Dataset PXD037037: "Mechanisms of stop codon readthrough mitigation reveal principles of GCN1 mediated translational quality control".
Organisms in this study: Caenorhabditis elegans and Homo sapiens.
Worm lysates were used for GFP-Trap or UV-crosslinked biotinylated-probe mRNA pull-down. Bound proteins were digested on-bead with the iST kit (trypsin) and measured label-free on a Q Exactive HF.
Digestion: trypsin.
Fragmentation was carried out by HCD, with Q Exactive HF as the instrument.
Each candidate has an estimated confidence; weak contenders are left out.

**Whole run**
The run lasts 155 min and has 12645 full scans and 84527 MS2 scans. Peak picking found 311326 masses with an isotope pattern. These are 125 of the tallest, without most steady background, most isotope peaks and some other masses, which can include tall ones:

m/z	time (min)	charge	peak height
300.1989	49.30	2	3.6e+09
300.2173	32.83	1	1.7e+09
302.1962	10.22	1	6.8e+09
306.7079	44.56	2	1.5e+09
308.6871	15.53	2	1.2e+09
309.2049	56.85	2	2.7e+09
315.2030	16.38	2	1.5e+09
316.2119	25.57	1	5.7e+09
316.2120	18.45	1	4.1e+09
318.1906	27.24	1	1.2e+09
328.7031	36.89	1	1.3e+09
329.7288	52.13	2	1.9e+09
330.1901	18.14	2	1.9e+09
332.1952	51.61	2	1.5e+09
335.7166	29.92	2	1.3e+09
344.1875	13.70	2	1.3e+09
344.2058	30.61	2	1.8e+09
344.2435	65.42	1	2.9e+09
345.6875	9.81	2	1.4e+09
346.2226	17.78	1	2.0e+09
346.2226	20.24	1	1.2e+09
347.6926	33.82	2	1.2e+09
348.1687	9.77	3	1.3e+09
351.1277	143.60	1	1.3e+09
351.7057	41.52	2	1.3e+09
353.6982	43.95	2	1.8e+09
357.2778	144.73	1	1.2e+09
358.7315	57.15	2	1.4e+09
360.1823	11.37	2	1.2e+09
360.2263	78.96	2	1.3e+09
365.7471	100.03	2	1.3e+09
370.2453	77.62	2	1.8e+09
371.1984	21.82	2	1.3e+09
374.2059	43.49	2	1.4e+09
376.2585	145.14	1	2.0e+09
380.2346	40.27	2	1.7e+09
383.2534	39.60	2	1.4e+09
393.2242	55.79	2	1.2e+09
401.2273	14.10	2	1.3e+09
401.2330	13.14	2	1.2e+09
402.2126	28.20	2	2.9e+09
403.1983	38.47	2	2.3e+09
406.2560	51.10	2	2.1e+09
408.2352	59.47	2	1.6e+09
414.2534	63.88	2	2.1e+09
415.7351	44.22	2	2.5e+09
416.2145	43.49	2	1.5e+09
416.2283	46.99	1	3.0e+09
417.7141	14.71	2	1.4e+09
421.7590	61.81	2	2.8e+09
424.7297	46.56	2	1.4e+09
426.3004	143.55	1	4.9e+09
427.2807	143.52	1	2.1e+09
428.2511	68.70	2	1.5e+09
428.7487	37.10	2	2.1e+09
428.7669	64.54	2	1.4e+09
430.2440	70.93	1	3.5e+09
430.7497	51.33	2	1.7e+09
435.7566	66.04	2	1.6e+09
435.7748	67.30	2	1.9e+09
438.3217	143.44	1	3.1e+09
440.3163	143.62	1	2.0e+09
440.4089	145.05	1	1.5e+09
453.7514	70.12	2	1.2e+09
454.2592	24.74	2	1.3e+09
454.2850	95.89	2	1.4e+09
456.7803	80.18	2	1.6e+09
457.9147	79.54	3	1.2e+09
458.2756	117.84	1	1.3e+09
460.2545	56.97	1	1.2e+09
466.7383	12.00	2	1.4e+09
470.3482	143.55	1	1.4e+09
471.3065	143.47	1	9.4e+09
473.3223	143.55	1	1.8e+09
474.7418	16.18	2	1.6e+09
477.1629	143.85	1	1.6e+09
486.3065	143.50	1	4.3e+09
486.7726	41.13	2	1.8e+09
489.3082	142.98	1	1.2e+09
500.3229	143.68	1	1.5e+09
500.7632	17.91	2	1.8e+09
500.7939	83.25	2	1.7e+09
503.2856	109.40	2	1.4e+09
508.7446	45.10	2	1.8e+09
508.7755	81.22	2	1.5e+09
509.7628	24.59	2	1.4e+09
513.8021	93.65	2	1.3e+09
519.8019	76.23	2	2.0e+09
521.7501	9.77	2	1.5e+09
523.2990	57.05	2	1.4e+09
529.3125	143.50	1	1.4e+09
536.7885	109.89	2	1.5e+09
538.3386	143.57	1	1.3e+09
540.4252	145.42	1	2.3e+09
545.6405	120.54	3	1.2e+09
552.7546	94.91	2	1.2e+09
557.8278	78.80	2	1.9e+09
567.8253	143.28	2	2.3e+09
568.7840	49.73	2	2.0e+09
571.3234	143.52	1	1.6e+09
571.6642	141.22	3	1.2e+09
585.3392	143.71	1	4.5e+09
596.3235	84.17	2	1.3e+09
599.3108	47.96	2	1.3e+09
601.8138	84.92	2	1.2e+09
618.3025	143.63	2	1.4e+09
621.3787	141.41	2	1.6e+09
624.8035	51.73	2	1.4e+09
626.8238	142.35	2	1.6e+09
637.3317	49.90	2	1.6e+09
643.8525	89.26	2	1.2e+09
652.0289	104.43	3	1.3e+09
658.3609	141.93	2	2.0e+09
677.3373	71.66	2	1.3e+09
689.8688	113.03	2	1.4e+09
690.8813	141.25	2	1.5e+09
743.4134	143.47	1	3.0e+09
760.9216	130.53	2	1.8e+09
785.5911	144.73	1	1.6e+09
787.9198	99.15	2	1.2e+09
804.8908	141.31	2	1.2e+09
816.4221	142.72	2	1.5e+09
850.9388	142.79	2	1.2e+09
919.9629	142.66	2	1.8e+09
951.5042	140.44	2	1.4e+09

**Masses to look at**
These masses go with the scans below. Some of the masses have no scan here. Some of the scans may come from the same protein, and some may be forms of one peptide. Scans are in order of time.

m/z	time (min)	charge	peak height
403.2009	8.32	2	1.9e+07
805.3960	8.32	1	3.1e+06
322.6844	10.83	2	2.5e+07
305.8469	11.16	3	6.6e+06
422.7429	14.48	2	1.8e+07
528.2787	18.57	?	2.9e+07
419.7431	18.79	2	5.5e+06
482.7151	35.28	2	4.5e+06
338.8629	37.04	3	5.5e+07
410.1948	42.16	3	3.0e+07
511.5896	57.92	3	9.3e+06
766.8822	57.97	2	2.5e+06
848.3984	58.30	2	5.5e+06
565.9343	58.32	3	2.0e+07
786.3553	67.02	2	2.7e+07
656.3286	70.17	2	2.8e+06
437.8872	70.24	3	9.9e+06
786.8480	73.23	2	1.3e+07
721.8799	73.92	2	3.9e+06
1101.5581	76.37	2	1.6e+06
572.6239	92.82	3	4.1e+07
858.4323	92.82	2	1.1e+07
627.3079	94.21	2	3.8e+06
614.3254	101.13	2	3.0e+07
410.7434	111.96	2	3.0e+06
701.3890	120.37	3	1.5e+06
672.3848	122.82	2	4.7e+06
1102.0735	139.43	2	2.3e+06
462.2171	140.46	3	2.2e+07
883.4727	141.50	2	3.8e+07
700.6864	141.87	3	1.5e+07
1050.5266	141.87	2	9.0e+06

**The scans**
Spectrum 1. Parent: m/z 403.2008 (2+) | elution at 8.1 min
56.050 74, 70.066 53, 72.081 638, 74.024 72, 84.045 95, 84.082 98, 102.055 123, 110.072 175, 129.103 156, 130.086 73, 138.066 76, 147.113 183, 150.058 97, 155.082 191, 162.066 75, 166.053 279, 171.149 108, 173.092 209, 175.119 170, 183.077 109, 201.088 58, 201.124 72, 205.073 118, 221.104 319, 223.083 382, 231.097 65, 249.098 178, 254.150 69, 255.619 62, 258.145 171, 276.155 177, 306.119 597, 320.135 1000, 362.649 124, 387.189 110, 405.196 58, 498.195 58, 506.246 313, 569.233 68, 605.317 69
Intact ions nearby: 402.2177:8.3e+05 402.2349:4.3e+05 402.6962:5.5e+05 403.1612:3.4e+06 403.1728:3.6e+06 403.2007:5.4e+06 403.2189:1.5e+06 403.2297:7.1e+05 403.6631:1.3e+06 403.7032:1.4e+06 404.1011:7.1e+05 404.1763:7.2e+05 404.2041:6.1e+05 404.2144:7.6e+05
Fragment matches: 72.081 = imm. V, 84.045 = imm. E-H2O, 84.082 = imm. K-NH3, 102.055 = a1, 129.103 = y1-H2O, 130.086 = y1-NH3, 147.113 = y1, 173.092 = a2, 183.077 = b2-H2O, 201.088 = b2, 258.145 = y2-H2O, 276.155 = y2, 387.189 = y3-H2O, 405.196 = y3, 506.246 = y4, 605.317 = y5
Rank 1: EAVTEEK
Assignment confidence: fairly confident

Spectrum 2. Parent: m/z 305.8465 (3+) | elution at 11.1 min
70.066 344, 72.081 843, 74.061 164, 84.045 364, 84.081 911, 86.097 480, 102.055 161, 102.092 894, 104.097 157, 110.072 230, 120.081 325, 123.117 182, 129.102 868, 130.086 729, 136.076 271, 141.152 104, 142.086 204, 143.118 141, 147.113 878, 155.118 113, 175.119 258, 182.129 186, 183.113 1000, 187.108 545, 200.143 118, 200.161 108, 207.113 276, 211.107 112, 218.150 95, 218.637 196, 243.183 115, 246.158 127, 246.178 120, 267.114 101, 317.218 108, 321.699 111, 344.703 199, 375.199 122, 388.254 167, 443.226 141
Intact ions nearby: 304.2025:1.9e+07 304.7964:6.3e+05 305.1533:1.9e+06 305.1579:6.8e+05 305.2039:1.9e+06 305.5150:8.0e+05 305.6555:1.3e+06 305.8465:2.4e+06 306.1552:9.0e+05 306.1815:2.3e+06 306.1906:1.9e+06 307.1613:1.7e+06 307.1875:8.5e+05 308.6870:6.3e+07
Fragment matches: 72.081 = imm. V, 74.061 = y1++, 84.045 = imm. Q-NH3, 84.081 = imm. K-NH3, 129.102 = y1-H2O, 130.086 = y1-NH3, 147.113 = y1, 211.107 = b2-NH3, 317.218 = y3, 344.703 = y7++, 388.254 = y4
Rank 1: QVGGK(+58.01)AAVK
Assignment confidence: leaning

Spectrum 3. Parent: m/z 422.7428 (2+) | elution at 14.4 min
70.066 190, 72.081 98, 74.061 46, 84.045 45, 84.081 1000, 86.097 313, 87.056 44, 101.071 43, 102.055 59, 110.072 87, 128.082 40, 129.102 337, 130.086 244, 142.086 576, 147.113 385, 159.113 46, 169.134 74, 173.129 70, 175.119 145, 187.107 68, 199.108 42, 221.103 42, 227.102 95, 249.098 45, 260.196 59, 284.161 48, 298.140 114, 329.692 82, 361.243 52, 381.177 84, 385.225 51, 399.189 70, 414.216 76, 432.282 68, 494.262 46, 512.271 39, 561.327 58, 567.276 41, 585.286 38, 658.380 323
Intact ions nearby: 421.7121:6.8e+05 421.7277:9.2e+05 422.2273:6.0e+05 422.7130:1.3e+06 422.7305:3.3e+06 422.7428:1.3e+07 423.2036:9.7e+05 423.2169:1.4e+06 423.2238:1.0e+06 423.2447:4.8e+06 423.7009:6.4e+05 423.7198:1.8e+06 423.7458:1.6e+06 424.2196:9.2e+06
Fragment matches: 70.066 = imm. P, 74.061 = imm. T, 84.045 = imm. E-H2O, 84.081 = imm. K-NH3, 86.097 = imm. L/I, 102.055 = imm. E, 129.102 = y1-H2O, 130.086 = y1-NH3, 147.113 = y1, 159.113 = a1, 260.196 = y2, 284.161 = b2, 298.140 = int. PEA, 329.692 = y6++, 361.243 = y3, 399.189 = int. PEAT, 432.282 = y4, 512.271 = int. PEATL, 561.327 = y5, 567.276 = b5-H2O, 585.286 = b5, 658.380 = y6
Rank 1: K(+58.01)PEATLK
Assignment confidence: leaning

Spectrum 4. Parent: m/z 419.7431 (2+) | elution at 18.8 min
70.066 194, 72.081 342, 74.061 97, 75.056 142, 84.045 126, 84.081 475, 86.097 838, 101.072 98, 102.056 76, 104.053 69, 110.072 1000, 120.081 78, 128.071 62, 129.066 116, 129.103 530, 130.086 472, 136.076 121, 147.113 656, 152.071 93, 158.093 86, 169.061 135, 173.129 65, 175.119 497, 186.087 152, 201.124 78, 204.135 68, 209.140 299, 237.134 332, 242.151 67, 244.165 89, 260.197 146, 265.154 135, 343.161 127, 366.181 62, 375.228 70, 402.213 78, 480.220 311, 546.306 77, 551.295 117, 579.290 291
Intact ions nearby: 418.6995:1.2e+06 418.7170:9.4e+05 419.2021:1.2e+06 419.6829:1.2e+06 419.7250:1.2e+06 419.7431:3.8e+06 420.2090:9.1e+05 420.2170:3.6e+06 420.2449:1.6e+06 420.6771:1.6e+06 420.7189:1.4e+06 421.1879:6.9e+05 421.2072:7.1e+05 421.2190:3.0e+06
Fragment matches: 72.081 = imm. V, 84.045 = imm. E-H2O, 84.081 = imm. K-NH3, 86.097 = imm. L/I, 102.056 = imm. E, 110.072 = imm. H, 129.103 = y1-H2O, 130.086 = y1-NH3, 147.113 = y1, 209.140 = a2, 237.134 = b2, 260.197 = y2, 343.161 = int. VEN, 366.181 = b3, 480.220 = b4, 551.295 = a5, 579.290 = b5
Rank 1: HVENVLK
Assignment confidence: tentative
Also possible: HVENVIK [tentative]
The sequence fits with Ile and with Leu.

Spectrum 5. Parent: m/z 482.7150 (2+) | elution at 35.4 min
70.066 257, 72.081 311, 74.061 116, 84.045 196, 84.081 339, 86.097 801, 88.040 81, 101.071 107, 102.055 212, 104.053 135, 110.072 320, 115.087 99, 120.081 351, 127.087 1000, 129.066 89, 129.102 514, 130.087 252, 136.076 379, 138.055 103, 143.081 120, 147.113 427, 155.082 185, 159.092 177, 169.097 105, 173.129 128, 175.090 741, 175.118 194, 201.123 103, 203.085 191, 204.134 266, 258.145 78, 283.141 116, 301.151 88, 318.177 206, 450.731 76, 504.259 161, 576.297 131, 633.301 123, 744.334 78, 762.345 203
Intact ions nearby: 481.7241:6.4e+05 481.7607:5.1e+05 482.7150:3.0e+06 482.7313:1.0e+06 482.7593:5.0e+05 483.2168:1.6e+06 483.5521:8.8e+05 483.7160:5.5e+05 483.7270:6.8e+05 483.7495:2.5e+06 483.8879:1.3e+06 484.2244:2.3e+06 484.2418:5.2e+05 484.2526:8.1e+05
Fragment matches: 84.045 = imm. E-H2O, 84.081 = imm. K-NH3, 102.055 = imm. E, 104.053 = imm. M, 129.102 = y1-H2O, 130.087 = y1-NH3, 147.113 = y1, 159.092 = imm. W, 175.090 = a2, 203.085 = b2, 204.134 = y2, 301.151 = y3-NH3, 318.177 = y3, 504.259 = y4, 633.301 = y5, 744.334 = y6-H2O, 762.345 = y6
Rank 1: AMEEWNGK
Assignment confidence: confident

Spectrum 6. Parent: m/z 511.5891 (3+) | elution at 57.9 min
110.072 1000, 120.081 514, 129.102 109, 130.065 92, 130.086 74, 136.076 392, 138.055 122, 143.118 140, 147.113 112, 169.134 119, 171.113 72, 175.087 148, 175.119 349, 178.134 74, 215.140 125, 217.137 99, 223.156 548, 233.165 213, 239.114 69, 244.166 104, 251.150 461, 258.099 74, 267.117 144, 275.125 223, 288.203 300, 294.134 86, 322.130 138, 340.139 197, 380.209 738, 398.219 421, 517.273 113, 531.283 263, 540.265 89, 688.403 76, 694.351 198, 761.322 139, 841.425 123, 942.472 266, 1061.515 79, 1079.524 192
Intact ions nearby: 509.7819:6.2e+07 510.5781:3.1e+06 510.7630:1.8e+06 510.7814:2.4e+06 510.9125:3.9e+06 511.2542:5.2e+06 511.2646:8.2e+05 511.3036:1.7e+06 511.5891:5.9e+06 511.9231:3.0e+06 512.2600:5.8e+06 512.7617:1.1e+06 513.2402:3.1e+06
Fragment matches: 110.072 = imm. H, 120.081 = imm. F, 129.102 = y1-H2O, 130.086 = y1-NH3, 147.113 = y1, 217.137 = a2, 942.472 = y9
Rank 1: IMAQFESGAVHTNK
Assignment confidence: tentative
Also possible: SGTDTTKFYENLR picked at isotope +1 [doubtful]
More than one peptide fits the precursor and some of the fragments.

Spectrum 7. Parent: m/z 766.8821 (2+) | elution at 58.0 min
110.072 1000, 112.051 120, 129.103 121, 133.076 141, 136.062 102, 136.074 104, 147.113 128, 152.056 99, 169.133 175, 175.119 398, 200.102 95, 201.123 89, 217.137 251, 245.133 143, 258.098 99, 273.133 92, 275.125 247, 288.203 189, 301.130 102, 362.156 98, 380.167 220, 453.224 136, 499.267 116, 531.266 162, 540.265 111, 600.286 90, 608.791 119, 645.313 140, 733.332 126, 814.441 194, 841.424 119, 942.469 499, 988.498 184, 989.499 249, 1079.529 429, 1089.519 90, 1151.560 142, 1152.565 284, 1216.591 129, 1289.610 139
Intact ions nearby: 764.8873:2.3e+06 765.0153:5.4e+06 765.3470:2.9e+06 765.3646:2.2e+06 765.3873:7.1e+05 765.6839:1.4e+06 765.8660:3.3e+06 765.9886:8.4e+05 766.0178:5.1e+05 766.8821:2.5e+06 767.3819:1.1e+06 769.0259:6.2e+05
Fragment matches: 110.072 = imm. H, 129.103 = y1-H2O, 147.113 = y1, 217.137 = a2, 245.133 = b2, 499.267 = y4, 600.286 = y11-H2O++, 942.469 = y9, 1089.519 = y10
Rank 1: IMAQFESGAVHTNK
Assignment confidence: fairly confident

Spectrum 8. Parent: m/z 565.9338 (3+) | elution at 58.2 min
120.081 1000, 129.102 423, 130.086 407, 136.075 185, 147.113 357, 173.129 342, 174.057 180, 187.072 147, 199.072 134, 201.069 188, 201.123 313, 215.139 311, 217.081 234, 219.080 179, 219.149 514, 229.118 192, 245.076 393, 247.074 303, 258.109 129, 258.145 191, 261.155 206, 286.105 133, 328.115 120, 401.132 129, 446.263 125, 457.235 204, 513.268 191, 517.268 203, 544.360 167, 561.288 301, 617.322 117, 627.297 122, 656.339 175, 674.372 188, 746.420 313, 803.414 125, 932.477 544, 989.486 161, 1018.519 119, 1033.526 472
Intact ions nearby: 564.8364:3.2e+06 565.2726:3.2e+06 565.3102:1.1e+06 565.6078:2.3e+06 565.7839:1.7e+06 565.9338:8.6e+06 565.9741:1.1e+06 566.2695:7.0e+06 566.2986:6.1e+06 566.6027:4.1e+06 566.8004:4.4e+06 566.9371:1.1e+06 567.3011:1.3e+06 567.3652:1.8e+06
Fragment matches: 129.102 = y1-H2O, 130.086 = y1-NH3, 147.113 = y1, 219.080 = a2, 247.074 = b2, 517.268 = y9++, 544.360 = y4, 617.322 = y11++, 746.420 = y6, 932.477 = y8, 1033.526 = y9
Rank 1: MDESSLTGESDQIRK
Assignment confidence: confident

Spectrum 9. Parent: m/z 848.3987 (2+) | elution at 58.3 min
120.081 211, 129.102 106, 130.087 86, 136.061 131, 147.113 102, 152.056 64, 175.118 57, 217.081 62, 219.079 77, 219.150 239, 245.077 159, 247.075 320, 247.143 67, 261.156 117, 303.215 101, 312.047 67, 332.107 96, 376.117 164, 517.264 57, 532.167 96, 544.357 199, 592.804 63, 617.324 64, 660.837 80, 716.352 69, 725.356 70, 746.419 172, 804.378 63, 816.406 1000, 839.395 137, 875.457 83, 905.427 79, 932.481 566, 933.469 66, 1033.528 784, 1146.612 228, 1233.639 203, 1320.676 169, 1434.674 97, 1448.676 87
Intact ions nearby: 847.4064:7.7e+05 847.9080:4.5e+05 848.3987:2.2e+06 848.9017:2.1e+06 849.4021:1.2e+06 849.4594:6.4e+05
The same neutral mass as scan 8, in a different charge state and at about the same time. Shared peaks include scan 8's b2, y1, y4, y6, y8, y9, y9++ and y11++.
Fragment matches: 129.102 = y1-H2O, 130.087 = y1-NH3, 147.113 = y1, 217.081 = int. ES, 219.079 = a2, 245.077 = int. DE, 247.075 = b2, 303.215 = y2, 332.107 = int. DES, 376.117 = b3, 517.264 = y9++, 532.167 = b5-H2O, 544.357 = y4, 617.324 = y11++, 660.837 = y12++, 716.352 = y13-H2O++, 725.356 = y13++, 746.419 = y6, 839.395 = precursor-H2O++, 875.457 = y7, 932.481 = y8, 1033.528 = y9, 1146.612 = y10, 1233.639 = y11, 1320.676 = y12
Rank 1: MDESSLTGESDQIRK
Assignment confidence: confident

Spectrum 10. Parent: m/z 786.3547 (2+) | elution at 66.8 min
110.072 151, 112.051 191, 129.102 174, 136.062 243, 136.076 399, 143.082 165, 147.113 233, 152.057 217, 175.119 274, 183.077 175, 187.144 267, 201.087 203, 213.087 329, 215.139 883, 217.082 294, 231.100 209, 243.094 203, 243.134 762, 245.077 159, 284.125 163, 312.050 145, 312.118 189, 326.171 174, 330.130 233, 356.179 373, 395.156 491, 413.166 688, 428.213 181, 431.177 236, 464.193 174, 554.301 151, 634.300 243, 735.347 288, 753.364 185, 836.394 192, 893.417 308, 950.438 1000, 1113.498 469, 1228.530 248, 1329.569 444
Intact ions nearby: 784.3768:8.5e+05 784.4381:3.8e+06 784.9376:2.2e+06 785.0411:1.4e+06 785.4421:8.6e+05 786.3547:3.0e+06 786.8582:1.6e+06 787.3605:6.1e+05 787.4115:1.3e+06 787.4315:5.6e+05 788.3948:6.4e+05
Fragment matches: 136.076 = imm. Y, 175.119 = y1, 213.087 = int. ET-H2O, 215.139 = a2, 217.082 = int. TD, 231.100 = int. ET, 243.134 = b2, 326.171 = b3-H2O, 464.193 = y3, 634.300 = y5, 735.347 = y6, 836.394 = y7, 893.417 = y8, 950.438 = y9, 1113.498 = y10, 1228.530 = y11, 1329.569 = y12
Rank 1: IETDYGGTTGLC(+57.02)ER
Assignment confidence: confident

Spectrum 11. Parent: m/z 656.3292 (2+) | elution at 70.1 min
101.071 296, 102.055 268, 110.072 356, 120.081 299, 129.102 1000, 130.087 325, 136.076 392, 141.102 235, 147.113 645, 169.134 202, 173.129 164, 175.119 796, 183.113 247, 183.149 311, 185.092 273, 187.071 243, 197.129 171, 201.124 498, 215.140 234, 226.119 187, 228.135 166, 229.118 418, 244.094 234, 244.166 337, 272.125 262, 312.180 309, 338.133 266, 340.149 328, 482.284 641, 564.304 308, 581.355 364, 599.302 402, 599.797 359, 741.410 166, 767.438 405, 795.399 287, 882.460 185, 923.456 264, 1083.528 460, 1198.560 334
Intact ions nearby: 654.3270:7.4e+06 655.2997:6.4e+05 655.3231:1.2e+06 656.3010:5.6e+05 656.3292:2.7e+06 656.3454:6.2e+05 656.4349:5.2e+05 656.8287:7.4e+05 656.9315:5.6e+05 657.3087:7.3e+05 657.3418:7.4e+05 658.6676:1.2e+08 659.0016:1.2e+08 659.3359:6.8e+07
Fragment matches: 110.072 = imm. H, 175.119 = y1, 201.124 = a2, 229.118 = b2, 312.180 = y2, 482.284 = y4, 581.355 = y5, 767.438 = y6, 882.460 = y7, 1083.528 = y10, 1198.560 = y11
Rank 1: IDGGSDWVGIHR
Assignment confidence: confident

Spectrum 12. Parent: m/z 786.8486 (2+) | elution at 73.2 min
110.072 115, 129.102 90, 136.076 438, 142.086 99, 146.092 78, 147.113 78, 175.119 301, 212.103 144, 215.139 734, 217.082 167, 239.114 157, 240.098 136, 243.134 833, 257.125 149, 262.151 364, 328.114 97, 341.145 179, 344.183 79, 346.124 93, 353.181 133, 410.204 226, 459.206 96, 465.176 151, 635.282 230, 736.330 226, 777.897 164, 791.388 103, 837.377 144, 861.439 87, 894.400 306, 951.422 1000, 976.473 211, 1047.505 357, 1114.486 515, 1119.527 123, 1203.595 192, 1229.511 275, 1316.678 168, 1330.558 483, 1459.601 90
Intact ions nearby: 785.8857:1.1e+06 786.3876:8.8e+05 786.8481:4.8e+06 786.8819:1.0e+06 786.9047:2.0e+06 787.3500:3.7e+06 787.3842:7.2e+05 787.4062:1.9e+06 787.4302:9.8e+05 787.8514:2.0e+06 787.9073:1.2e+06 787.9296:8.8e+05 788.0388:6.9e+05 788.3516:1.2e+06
Fragment matches: no ion series assigned
Rank 1: none found

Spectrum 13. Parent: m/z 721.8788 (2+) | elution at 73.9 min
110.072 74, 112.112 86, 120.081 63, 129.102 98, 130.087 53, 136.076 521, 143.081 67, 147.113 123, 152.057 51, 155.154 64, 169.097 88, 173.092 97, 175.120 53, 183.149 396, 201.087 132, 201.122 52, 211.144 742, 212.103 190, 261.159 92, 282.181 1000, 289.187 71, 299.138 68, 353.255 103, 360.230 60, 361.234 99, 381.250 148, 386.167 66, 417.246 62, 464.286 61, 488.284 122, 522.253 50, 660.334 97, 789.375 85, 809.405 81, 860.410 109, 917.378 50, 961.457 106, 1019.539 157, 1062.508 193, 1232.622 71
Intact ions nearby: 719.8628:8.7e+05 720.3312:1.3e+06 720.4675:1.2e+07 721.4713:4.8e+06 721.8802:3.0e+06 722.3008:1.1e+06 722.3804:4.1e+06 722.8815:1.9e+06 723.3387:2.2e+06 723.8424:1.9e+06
Fragment matches: 112.112 = a1, 129.102 = y1-H2O, 130.087 = y1-NH3, 143.081 = int. AA, 147.113 = y1, 173.092 = int. TA, 183.149 = a2, 201.087 = int. AE, 201.122 = y2-NH3, 211.144 = b2, 282.181 = b3, 289.187 = y3, 353.255 = a4, 381.250 = b4, 386.167 = int. DAQA, 417.246 = y4, 464.286 = b5-H2O, 488.284 = y5, 660.334 = y7, 789.375 = y8, 860.410 = y9, 961.457 = y10, 1062.508 = y11, 1232.622 = y13
Rank 1: (+26.02)-IAAVTTAEGDAQAAK
Assignment confidence: fairly confident

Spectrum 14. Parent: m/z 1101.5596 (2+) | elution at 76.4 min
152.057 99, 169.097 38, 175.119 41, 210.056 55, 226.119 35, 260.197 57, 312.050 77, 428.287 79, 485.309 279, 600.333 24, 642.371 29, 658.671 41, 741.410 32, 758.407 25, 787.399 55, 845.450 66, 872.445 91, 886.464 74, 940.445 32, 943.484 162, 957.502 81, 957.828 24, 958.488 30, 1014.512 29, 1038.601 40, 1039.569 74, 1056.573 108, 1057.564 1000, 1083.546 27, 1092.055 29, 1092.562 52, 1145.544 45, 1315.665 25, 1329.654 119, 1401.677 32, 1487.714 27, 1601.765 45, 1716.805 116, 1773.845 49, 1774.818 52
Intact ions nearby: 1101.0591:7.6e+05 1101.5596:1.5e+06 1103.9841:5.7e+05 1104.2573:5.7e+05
Fragment matches: 169.097 = int. PA, 226.119 = int. GPA, 260.197 = y2, 428.287 = y4, 485.309 = y5, 600.333 = y6, 787.399 = b7, 872.445 = y9, 886.464 = b8, 943.484 = y19++, 957.502 = b9, 1056.573 = b10, 1092.055 = precursor-H2O++, 1092.562 = precursor-NH3++, 1145.544 = y12, 1315.665 = y14, 1329.654 = b13, 1487.714 = b15, 1601.765 = b16, 1716.805 = b17, 1773.845 = b18
Rank 1: VTDSREVVAVTGDGTNDGPALK picked at isotope +1
Assignment confidence: confident

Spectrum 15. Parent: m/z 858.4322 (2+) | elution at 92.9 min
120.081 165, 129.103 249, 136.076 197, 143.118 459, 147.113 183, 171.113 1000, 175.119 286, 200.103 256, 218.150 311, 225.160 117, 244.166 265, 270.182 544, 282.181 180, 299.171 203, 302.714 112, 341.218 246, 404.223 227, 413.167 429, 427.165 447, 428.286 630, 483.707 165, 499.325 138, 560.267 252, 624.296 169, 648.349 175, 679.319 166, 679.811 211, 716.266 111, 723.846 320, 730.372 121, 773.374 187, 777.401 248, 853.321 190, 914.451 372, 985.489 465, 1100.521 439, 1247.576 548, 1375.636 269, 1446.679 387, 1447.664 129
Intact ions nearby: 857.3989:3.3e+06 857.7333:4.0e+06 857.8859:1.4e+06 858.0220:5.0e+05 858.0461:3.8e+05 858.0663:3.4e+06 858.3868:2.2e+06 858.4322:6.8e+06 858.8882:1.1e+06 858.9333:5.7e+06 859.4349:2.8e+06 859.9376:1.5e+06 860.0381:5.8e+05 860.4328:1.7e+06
Fragment matches: 120.081 = imm. F, 143.118 = a2, 171.113 = b2, 175.119 = y1, 200.103 = int. AQ, 270.182 = b3, 299.171 = int. VAQ, 341.218 = b4, 404.223 = y3, 624.296 = y10++, 648.349 = y5, 679.319 = y11-H2O++, 679.811 = y11-NH3++, 723.846 = y12++, 773.374 = y13++, 777.401 = y6, 914.451 = y7, 985.489 = y8, 1100.521 = y9, 1247.576 = y10, 1375.636 = y11, 1446.679 = y12
Rank 1: AVVAQFDAHEMITQR
Assignment confidence: confident

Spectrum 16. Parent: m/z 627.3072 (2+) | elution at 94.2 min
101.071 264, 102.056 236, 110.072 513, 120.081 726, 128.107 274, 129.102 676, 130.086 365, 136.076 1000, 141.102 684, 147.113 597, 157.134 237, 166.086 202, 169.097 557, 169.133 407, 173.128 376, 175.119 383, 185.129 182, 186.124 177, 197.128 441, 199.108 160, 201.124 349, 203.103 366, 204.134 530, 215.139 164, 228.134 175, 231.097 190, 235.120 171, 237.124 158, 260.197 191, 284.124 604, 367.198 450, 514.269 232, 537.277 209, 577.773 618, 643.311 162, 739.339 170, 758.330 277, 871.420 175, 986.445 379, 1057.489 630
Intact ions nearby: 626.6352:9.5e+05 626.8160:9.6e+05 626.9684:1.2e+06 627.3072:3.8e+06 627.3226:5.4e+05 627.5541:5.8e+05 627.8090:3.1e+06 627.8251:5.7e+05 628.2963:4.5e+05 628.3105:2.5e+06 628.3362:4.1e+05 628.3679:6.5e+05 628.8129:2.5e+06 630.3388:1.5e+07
Fragment matches: 102.056 = imm. E, 120.081 = imm. F, 129.102 = y1-H2O, 130.086 = y1-NH3, 136.076 = imm. Y, 141.102 = int. PA-CO, 147.113 = y1, 169.097 = int. PA, 169.133 = a2, 186.124 = y2-H2O, 197.128 = b2, 204.134 = y2, 284.124 = int. PAD, 367.198 = y3, 514.269 = y4, 577.773 = y10++, 643.311 = y5, 758.330 = y6, 871.420 = y7, 986.445 = y8, 1057.489 = y9
Rank 1: VPADIDEFYGK
Assignment confidence: confident

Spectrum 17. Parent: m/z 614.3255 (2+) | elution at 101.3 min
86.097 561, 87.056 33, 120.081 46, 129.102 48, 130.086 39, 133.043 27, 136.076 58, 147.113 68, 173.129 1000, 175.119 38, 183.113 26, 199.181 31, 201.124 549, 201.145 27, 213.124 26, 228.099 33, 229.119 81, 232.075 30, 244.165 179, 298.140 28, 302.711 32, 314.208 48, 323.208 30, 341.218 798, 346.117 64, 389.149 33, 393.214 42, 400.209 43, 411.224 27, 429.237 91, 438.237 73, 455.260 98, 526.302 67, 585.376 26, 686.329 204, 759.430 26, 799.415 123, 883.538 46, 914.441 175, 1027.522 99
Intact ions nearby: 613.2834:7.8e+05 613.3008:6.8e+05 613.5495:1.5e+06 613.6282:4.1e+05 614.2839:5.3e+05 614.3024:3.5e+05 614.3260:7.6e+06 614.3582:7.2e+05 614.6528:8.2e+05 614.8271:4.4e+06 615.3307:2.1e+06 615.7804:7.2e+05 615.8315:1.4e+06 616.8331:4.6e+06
Fragment matches: 86.097 = imm. L/I, 87.056 = imm. N, 129.102 = y1-H2O, 130.086 = y1-NH3, 133.043 = imm. C(cam), 147.113 = y1, 173.129 = a2, 183.113 = b2-H2O, 201.124 = b2, 229.119 = int. LD, 232.075 = int. C(+57.02)A, 244.165 = y2, 314.208 = b3, 323.208 = y3-H2O, 341.218 = y3, 346.117 = int. C(+57.02)AN, 389.149 = int. DIC(+57.02), 400.209 = y7++, 411.224 = b4-H2O, 429.237 = b4, 438.237 = y4-NH3, 455.260 = y4, 526.302 = y5, 686.329 = y6, 799.415 = y7, 914.441 = y8, 1027.522 = y9
Rank 1: SLLDIC(+57.02)ANPPK
Assignment confidence: confident

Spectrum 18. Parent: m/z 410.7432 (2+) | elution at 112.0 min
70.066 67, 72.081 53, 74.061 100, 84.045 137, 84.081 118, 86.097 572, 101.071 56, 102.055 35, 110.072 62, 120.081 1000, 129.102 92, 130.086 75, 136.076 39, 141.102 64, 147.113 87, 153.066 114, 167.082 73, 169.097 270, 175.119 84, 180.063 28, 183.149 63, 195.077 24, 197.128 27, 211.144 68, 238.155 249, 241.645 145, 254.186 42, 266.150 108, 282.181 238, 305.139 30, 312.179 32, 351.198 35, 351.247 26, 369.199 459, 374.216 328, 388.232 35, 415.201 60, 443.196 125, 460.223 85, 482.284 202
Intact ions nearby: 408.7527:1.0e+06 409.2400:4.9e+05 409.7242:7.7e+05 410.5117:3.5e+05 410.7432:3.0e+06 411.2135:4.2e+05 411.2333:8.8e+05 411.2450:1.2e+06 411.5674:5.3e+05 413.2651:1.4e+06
Fragment matches: no ion series assigned
Rank 1: not identified

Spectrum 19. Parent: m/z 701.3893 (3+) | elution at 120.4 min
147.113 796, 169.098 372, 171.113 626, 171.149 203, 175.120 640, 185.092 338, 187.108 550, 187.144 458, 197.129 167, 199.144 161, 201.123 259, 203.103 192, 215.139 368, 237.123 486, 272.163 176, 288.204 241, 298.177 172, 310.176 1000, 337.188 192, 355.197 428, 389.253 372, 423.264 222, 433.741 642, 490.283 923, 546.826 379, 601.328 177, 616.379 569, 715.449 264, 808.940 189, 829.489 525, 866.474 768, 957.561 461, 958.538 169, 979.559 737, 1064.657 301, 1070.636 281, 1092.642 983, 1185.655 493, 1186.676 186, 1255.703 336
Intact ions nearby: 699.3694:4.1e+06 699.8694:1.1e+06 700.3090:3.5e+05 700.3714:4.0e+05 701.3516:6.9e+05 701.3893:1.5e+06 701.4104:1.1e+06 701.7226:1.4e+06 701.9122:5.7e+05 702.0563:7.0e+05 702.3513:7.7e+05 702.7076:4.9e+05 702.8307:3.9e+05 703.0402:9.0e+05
Fragment matches: 171.113 = b2, 175.120 = y1, 272.163 = b3, 288.204 = y2, 355.197 = b4-H2O, 389.253 = y3, 616.379 = y5, 715.449 = y6, 808.940 = y14++, 829.489 = y7, 957.561 = y8, 1070.636 = y9, 1185.655 = y10
Rank 1: AVTTITGSK(+58.01)DLQNVNITLR
Assignment confidence: leaning

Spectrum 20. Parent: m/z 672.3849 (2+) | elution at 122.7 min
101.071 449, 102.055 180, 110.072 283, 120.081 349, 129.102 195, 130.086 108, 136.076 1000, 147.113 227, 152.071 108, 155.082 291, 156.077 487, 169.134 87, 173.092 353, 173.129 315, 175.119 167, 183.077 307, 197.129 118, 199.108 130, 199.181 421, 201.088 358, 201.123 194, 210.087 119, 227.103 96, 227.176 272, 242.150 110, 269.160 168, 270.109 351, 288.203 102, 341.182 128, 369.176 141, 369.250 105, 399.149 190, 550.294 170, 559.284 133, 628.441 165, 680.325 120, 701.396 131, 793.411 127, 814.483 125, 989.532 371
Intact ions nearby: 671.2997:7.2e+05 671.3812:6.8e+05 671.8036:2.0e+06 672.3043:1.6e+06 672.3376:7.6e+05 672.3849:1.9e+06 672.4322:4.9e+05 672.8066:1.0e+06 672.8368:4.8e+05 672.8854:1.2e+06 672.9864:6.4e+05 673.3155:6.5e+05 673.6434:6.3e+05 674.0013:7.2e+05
Fragment matches: 101.071 = imm. Q, 102.055 = imm. E, 120.081 = imm. F, 129.102 = y1-H2O, 130.086 = y1-NH3, 147.113 = y1, 199.181 = a2, 227.176 = b2, 550.294 = y9-H2O++, 680.325 = y5, 793.411 = y6, 989.532 = y8
Rank 1: ILQPVIQEFEK
Assignment confidence: confident

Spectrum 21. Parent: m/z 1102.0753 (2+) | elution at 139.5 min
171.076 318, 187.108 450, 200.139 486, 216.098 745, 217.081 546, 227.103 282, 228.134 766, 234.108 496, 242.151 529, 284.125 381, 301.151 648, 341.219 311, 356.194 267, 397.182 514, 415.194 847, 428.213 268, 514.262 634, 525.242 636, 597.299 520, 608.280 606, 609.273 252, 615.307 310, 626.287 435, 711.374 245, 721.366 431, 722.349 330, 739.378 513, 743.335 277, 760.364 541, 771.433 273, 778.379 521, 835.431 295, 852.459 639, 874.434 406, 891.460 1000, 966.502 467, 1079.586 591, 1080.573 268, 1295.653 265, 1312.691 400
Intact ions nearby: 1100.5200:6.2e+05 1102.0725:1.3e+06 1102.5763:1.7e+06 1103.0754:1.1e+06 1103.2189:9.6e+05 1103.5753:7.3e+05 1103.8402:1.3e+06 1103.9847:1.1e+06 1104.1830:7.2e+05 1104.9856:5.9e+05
Fragment matches: 200.139 = int. LN-CO, 216.098 = y2-H2O, 217.081 = y2-NH3, 228.134 = int. LN, 234.108 = y2, 242.151 = int. LQ, 284.125 = b2-NH3, 301.151 = b2, 341.219 = int. LLN, 356.194 = int. NLQ, 397.182 = b3-H2O, 415.194 = b3, 514.262 = b4, 525.242 = int. PGNQQ, 597.299 = b5-H2O, 615.307 = b5, 626.287 = int. PGNQQT, 760.364 = b6-H2O, 771.433 = y7-NH3, 778.379 = b6, 874.434 = b7-NH3, 891.460 = b7, 1295.653 = y12-NH3, 1312.691 = y12
Rank 1: NK(+58.01)NVTYLPGNQQTLLNLQS
Assignment confidence: doubtful
Also possible: (+58.01)-NKNVTYLPGNQQTLLNLQS [doubtful]
These differ only in where the modification sits.

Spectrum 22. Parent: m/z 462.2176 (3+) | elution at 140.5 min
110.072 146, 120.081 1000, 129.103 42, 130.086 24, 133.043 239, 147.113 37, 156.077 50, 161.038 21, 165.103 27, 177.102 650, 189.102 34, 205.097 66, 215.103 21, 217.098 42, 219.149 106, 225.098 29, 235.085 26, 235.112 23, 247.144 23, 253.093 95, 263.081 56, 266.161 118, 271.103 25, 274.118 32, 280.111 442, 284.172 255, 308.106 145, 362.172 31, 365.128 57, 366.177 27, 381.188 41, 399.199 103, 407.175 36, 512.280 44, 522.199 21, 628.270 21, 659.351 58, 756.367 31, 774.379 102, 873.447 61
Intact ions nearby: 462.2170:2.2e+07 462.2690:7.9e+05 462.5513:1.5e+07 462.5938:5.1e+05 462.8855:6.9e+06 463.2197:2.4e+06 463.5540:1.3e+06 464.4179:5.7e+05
Fragment matches: 110.072 = imm. H, 120.081 = imm. F, 129.103 = y1-H2O, 130.086 = y1-NH3, 133.043 = imm. C(cam), 147.113 = y1, 177.102 = a2, 205.097 = b2, 215.103 = int. VD, 219.149 = int. FV-CO, 225.098 = int. DH-CO, 247.144 = int. FV, 253.093 = int. DH, 266.161 = y2-H2O, 280.111 = int. FC(+57.02)-CO, 284.172 = y2, 308.106 = int. FC(+57.02), 362.172 = int. FVD, 365.128 = b3, 366.177 = int. IDH, 381.188 = y3-H2O, 399.199 = y3, 407.175 = int. C(+57.02)FV, 512.280 = y4, 522.199 = int. C(+57.02)FVD, 659.351 = y5, 756.367 = y6-H2O, 774.379 = y6, 873.447 = y7
Rank 1: GFC(+57.02)FVDFIDHK
Assignment confidence: confident

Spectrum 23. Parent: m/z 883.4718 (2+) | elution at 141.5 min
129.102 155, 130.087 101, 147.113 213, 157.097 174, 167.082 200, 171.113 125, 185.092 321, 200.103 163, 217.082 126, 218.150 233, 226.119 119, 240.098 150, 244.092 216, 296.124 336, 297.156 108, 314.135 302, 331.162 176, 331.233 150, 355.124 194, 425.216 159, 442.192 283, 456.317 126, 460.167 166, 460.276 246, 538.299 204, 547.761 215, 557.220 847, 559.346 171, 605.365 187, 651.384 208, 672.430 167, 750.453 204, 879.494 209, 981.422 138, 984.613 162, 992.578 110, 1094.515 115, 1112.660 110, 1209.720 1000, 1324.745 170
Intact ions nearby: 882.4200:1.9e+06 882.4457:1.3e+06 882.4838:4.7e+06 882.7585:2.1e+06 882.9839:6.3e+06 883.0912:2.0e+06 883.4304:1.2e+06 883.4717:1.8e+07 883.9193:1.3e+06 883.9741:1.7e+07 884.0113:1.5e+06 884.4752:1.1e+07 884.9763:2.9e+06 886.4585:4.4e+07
Fragment matches: no ion series assigned
Rank 1: not identified

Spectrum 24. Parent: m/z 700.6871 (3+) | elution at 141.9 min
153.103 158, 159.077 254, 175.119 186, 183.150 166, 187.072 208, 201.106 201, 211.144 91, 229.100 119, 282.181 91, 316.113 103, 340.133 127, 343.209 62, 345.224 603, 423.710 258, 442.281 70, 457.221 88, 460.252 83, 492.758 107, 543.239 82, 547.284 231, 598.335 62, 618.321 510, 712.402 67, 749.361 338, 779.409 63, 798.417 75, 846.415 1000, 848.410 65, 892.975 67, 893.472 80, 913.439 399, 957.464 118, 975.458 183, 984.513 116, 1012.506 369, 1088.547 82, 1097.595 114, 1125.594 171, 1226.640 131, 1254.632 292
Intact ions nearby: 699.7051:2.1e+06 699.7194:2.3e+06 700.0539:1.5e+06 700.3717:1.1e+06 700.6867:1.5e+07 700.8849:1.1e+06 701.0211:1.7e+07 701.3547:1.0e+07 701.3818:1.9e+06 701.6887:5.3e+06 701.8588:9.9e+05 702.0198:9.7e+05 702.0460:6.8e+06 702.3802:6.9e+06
Fragment matches: 159.077 = a2, 175.119 = y1, 187.072 = b2, 201.106 = int. PM-CO, 229.100 = int. PM, 316.113 = b3, 345.224 = y3, 423.710 = y8++, 457.221 = b8++, 460.252 = y4, 543.239 = b5, 547.284 = y5, 618.321 = y6, 749.361 = y7, 779.409 = y14++, 798.417 = b7, 846.415 = y8, 892.975 = y16++, 893.472 = y16++ isotope, 913.439 = b8, 975.458 = y9, 984.513 = a9, 1012.506 = b9, 1088.547 = y10, 1097.595 = a10, 1125.594 = b10, 1226.640 = a11, 1254.632 = b11
Rank 1: DAENLVRDVIEPMASDGLR
Assignment confidence: confident

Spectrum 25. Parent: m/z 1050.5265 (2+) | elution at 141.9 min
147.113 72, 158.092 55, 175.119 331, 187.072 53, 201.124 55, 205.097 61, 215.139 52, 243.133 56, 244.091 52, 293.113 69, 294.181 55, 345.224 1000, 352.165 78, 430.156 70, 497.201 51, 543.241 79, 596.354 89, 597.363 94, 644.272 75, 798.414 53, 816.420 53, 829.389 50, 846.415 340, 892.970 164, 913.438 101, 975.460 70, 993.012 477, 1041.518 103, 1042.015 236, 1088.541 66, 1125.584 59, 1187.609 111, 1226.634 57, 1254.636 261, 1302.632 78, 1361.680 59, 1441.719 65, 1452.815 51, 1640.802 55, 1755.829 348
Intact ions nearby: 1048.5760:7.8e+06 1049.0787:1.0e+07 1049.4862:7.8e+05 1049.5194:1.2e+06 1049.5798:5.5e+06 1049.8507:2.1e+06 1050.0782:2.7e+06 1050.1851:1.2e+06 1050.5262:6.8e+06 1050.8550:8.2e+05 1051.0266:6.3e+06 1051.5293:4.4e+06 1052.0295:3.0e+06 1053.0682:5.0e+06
Same neutral mass as scan 24, in a different charge state and at about the same time. Recurring here: that scan's b10, b11, y1, y3, y8, y9, y10 and y16++.
Fragment matches: 158.092 = y1-NH3, 175.119 = y1, 187.072 = b2, 215.139 = int. IE-CO, 243.133 = int. IE, 244.091 = int. EN, 345.224 = y3, 430.156 = b4, 543.241 = b5, 798.414 = b7, 829.389 = y8-NH3, 846.415 = y8, 892.970 = y16++, 913.438 = b8, 975.460 = y9, 993.012 = y18++, 1041.518 = precursor-H2O++, 1042.015 = precursor-NH3++, 1088.541 = y10, 1125.584 = b10, 1187.609 = y11, 1226.634 = a11, 1254.636 = b11, 1302.632 = y12, 1441.719 = y13-NH3, 1640.802 = b15, 1755.829 = b16
Rank 1: DAENLVRDVIEPMASDGLR
Assignment confidence: confident

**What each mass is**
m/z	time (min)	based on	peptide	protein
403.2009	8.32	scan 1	EAVTEEK	hrpr-1
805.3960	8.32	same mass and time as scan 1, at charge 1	EAVTEEK	hrpr-1
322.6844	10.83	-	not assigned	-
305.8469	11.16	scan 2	QVGGK(+58.01)AAVK (uncertain)	hpo-18, if the peptide is right
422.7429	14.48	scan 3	K(+58.01)PEATLK (uncertain)	hpo-18, if the peptide is right
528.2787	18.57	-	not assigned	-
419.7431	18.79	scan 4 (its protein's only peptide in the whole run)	HVENVLK (I or L uncertain)	F52B11.2 (or a close relative) (rests on one peptide)
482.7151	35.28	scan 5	AMEEWNGK	hrpr-1
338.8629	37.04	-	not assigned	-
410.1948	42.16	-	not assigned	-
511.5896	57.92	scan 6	IMAQFESGAVHTNK (uncertain)	F23B12.7, if the peptide is right
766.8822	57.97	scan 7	IMAQFESGAVHTNK	F23B12.7
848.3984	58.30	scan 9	MDESSLTGESDQIRK	mca-3
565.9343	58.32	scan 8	MDESSLTGESDQIRK	mca-3
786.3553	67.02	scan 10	IETDYGGTTGLC(+57.02)ER	mca-3
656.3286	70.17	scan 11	IDGGSDWVGIHR	sqv-6
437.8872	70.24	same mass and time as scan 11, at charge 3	IDGGSDWVGIHR	sqv-6
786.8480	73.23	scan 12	not assigned	-
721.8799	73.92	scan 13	(+26.02)-IAAVTTAEGDAQAAK	phb-1
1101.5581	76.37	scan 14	VTDSREVVAVTGDGTNDGPALK picked at isotope +1	mca-3
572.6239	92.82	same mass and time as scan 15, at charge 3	AVVAQFDAHEMITQR	phb-1
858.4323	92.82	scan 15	AVVAQFDAHEMITQR	phb-1
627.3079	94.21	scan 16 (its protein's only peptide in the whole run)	VPADIDEFYGK	xpb-1 (rests on one peptide)
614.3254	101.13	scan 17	SLLDIC(+57.02)ANPPK	Y92H12BR.3
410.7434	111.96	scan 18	not assigned	-
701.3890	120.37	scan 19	AVTTITGSK(+58.01)DLQNVNITLR (uncertain)	phb-1, if the peptide is right
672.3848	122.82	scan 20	ILQPVIQEFEK	cul-2
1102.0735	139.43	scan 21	NK(+58.01)NVTYLPGNQQTLLNLQS (only a guess)	phb-1, if the peptide is right
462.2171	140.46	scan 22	GFC(+57.02)FVDFIDHK	hrpr-1
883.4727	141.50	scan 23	not assigned	-
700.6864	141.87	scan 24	DAENLVRDVIEPMASDGLR	mca-3
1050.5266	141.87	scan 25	DAENLVRDVIEPMASDGLR	mca-3

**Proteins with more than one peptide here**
- Scans 1, 5 and 22: 3 peptides of RRM domain-containing protein (hrpr-1, Q9NLD1). These scans cover residues 326-336, 386-392 and 426-433 of its 611 residues.
- Scans 8, 9, 10, 14, 24 and 25: 4 peptides of Calcium-transporting ATPase (mca-3, O76832). These scans cover residues 26-39, 208-222, 585-603 and 753-774 of its 1237 residues.
- Scans 13 and 15: 2 peptides of Mitochondrial prohibitin complex protein 1 (phb-1, Q9BKU4). These scans cover residues 132-146 and 211-225 of its 275 residues. Scans 19 and 21 may belong here too.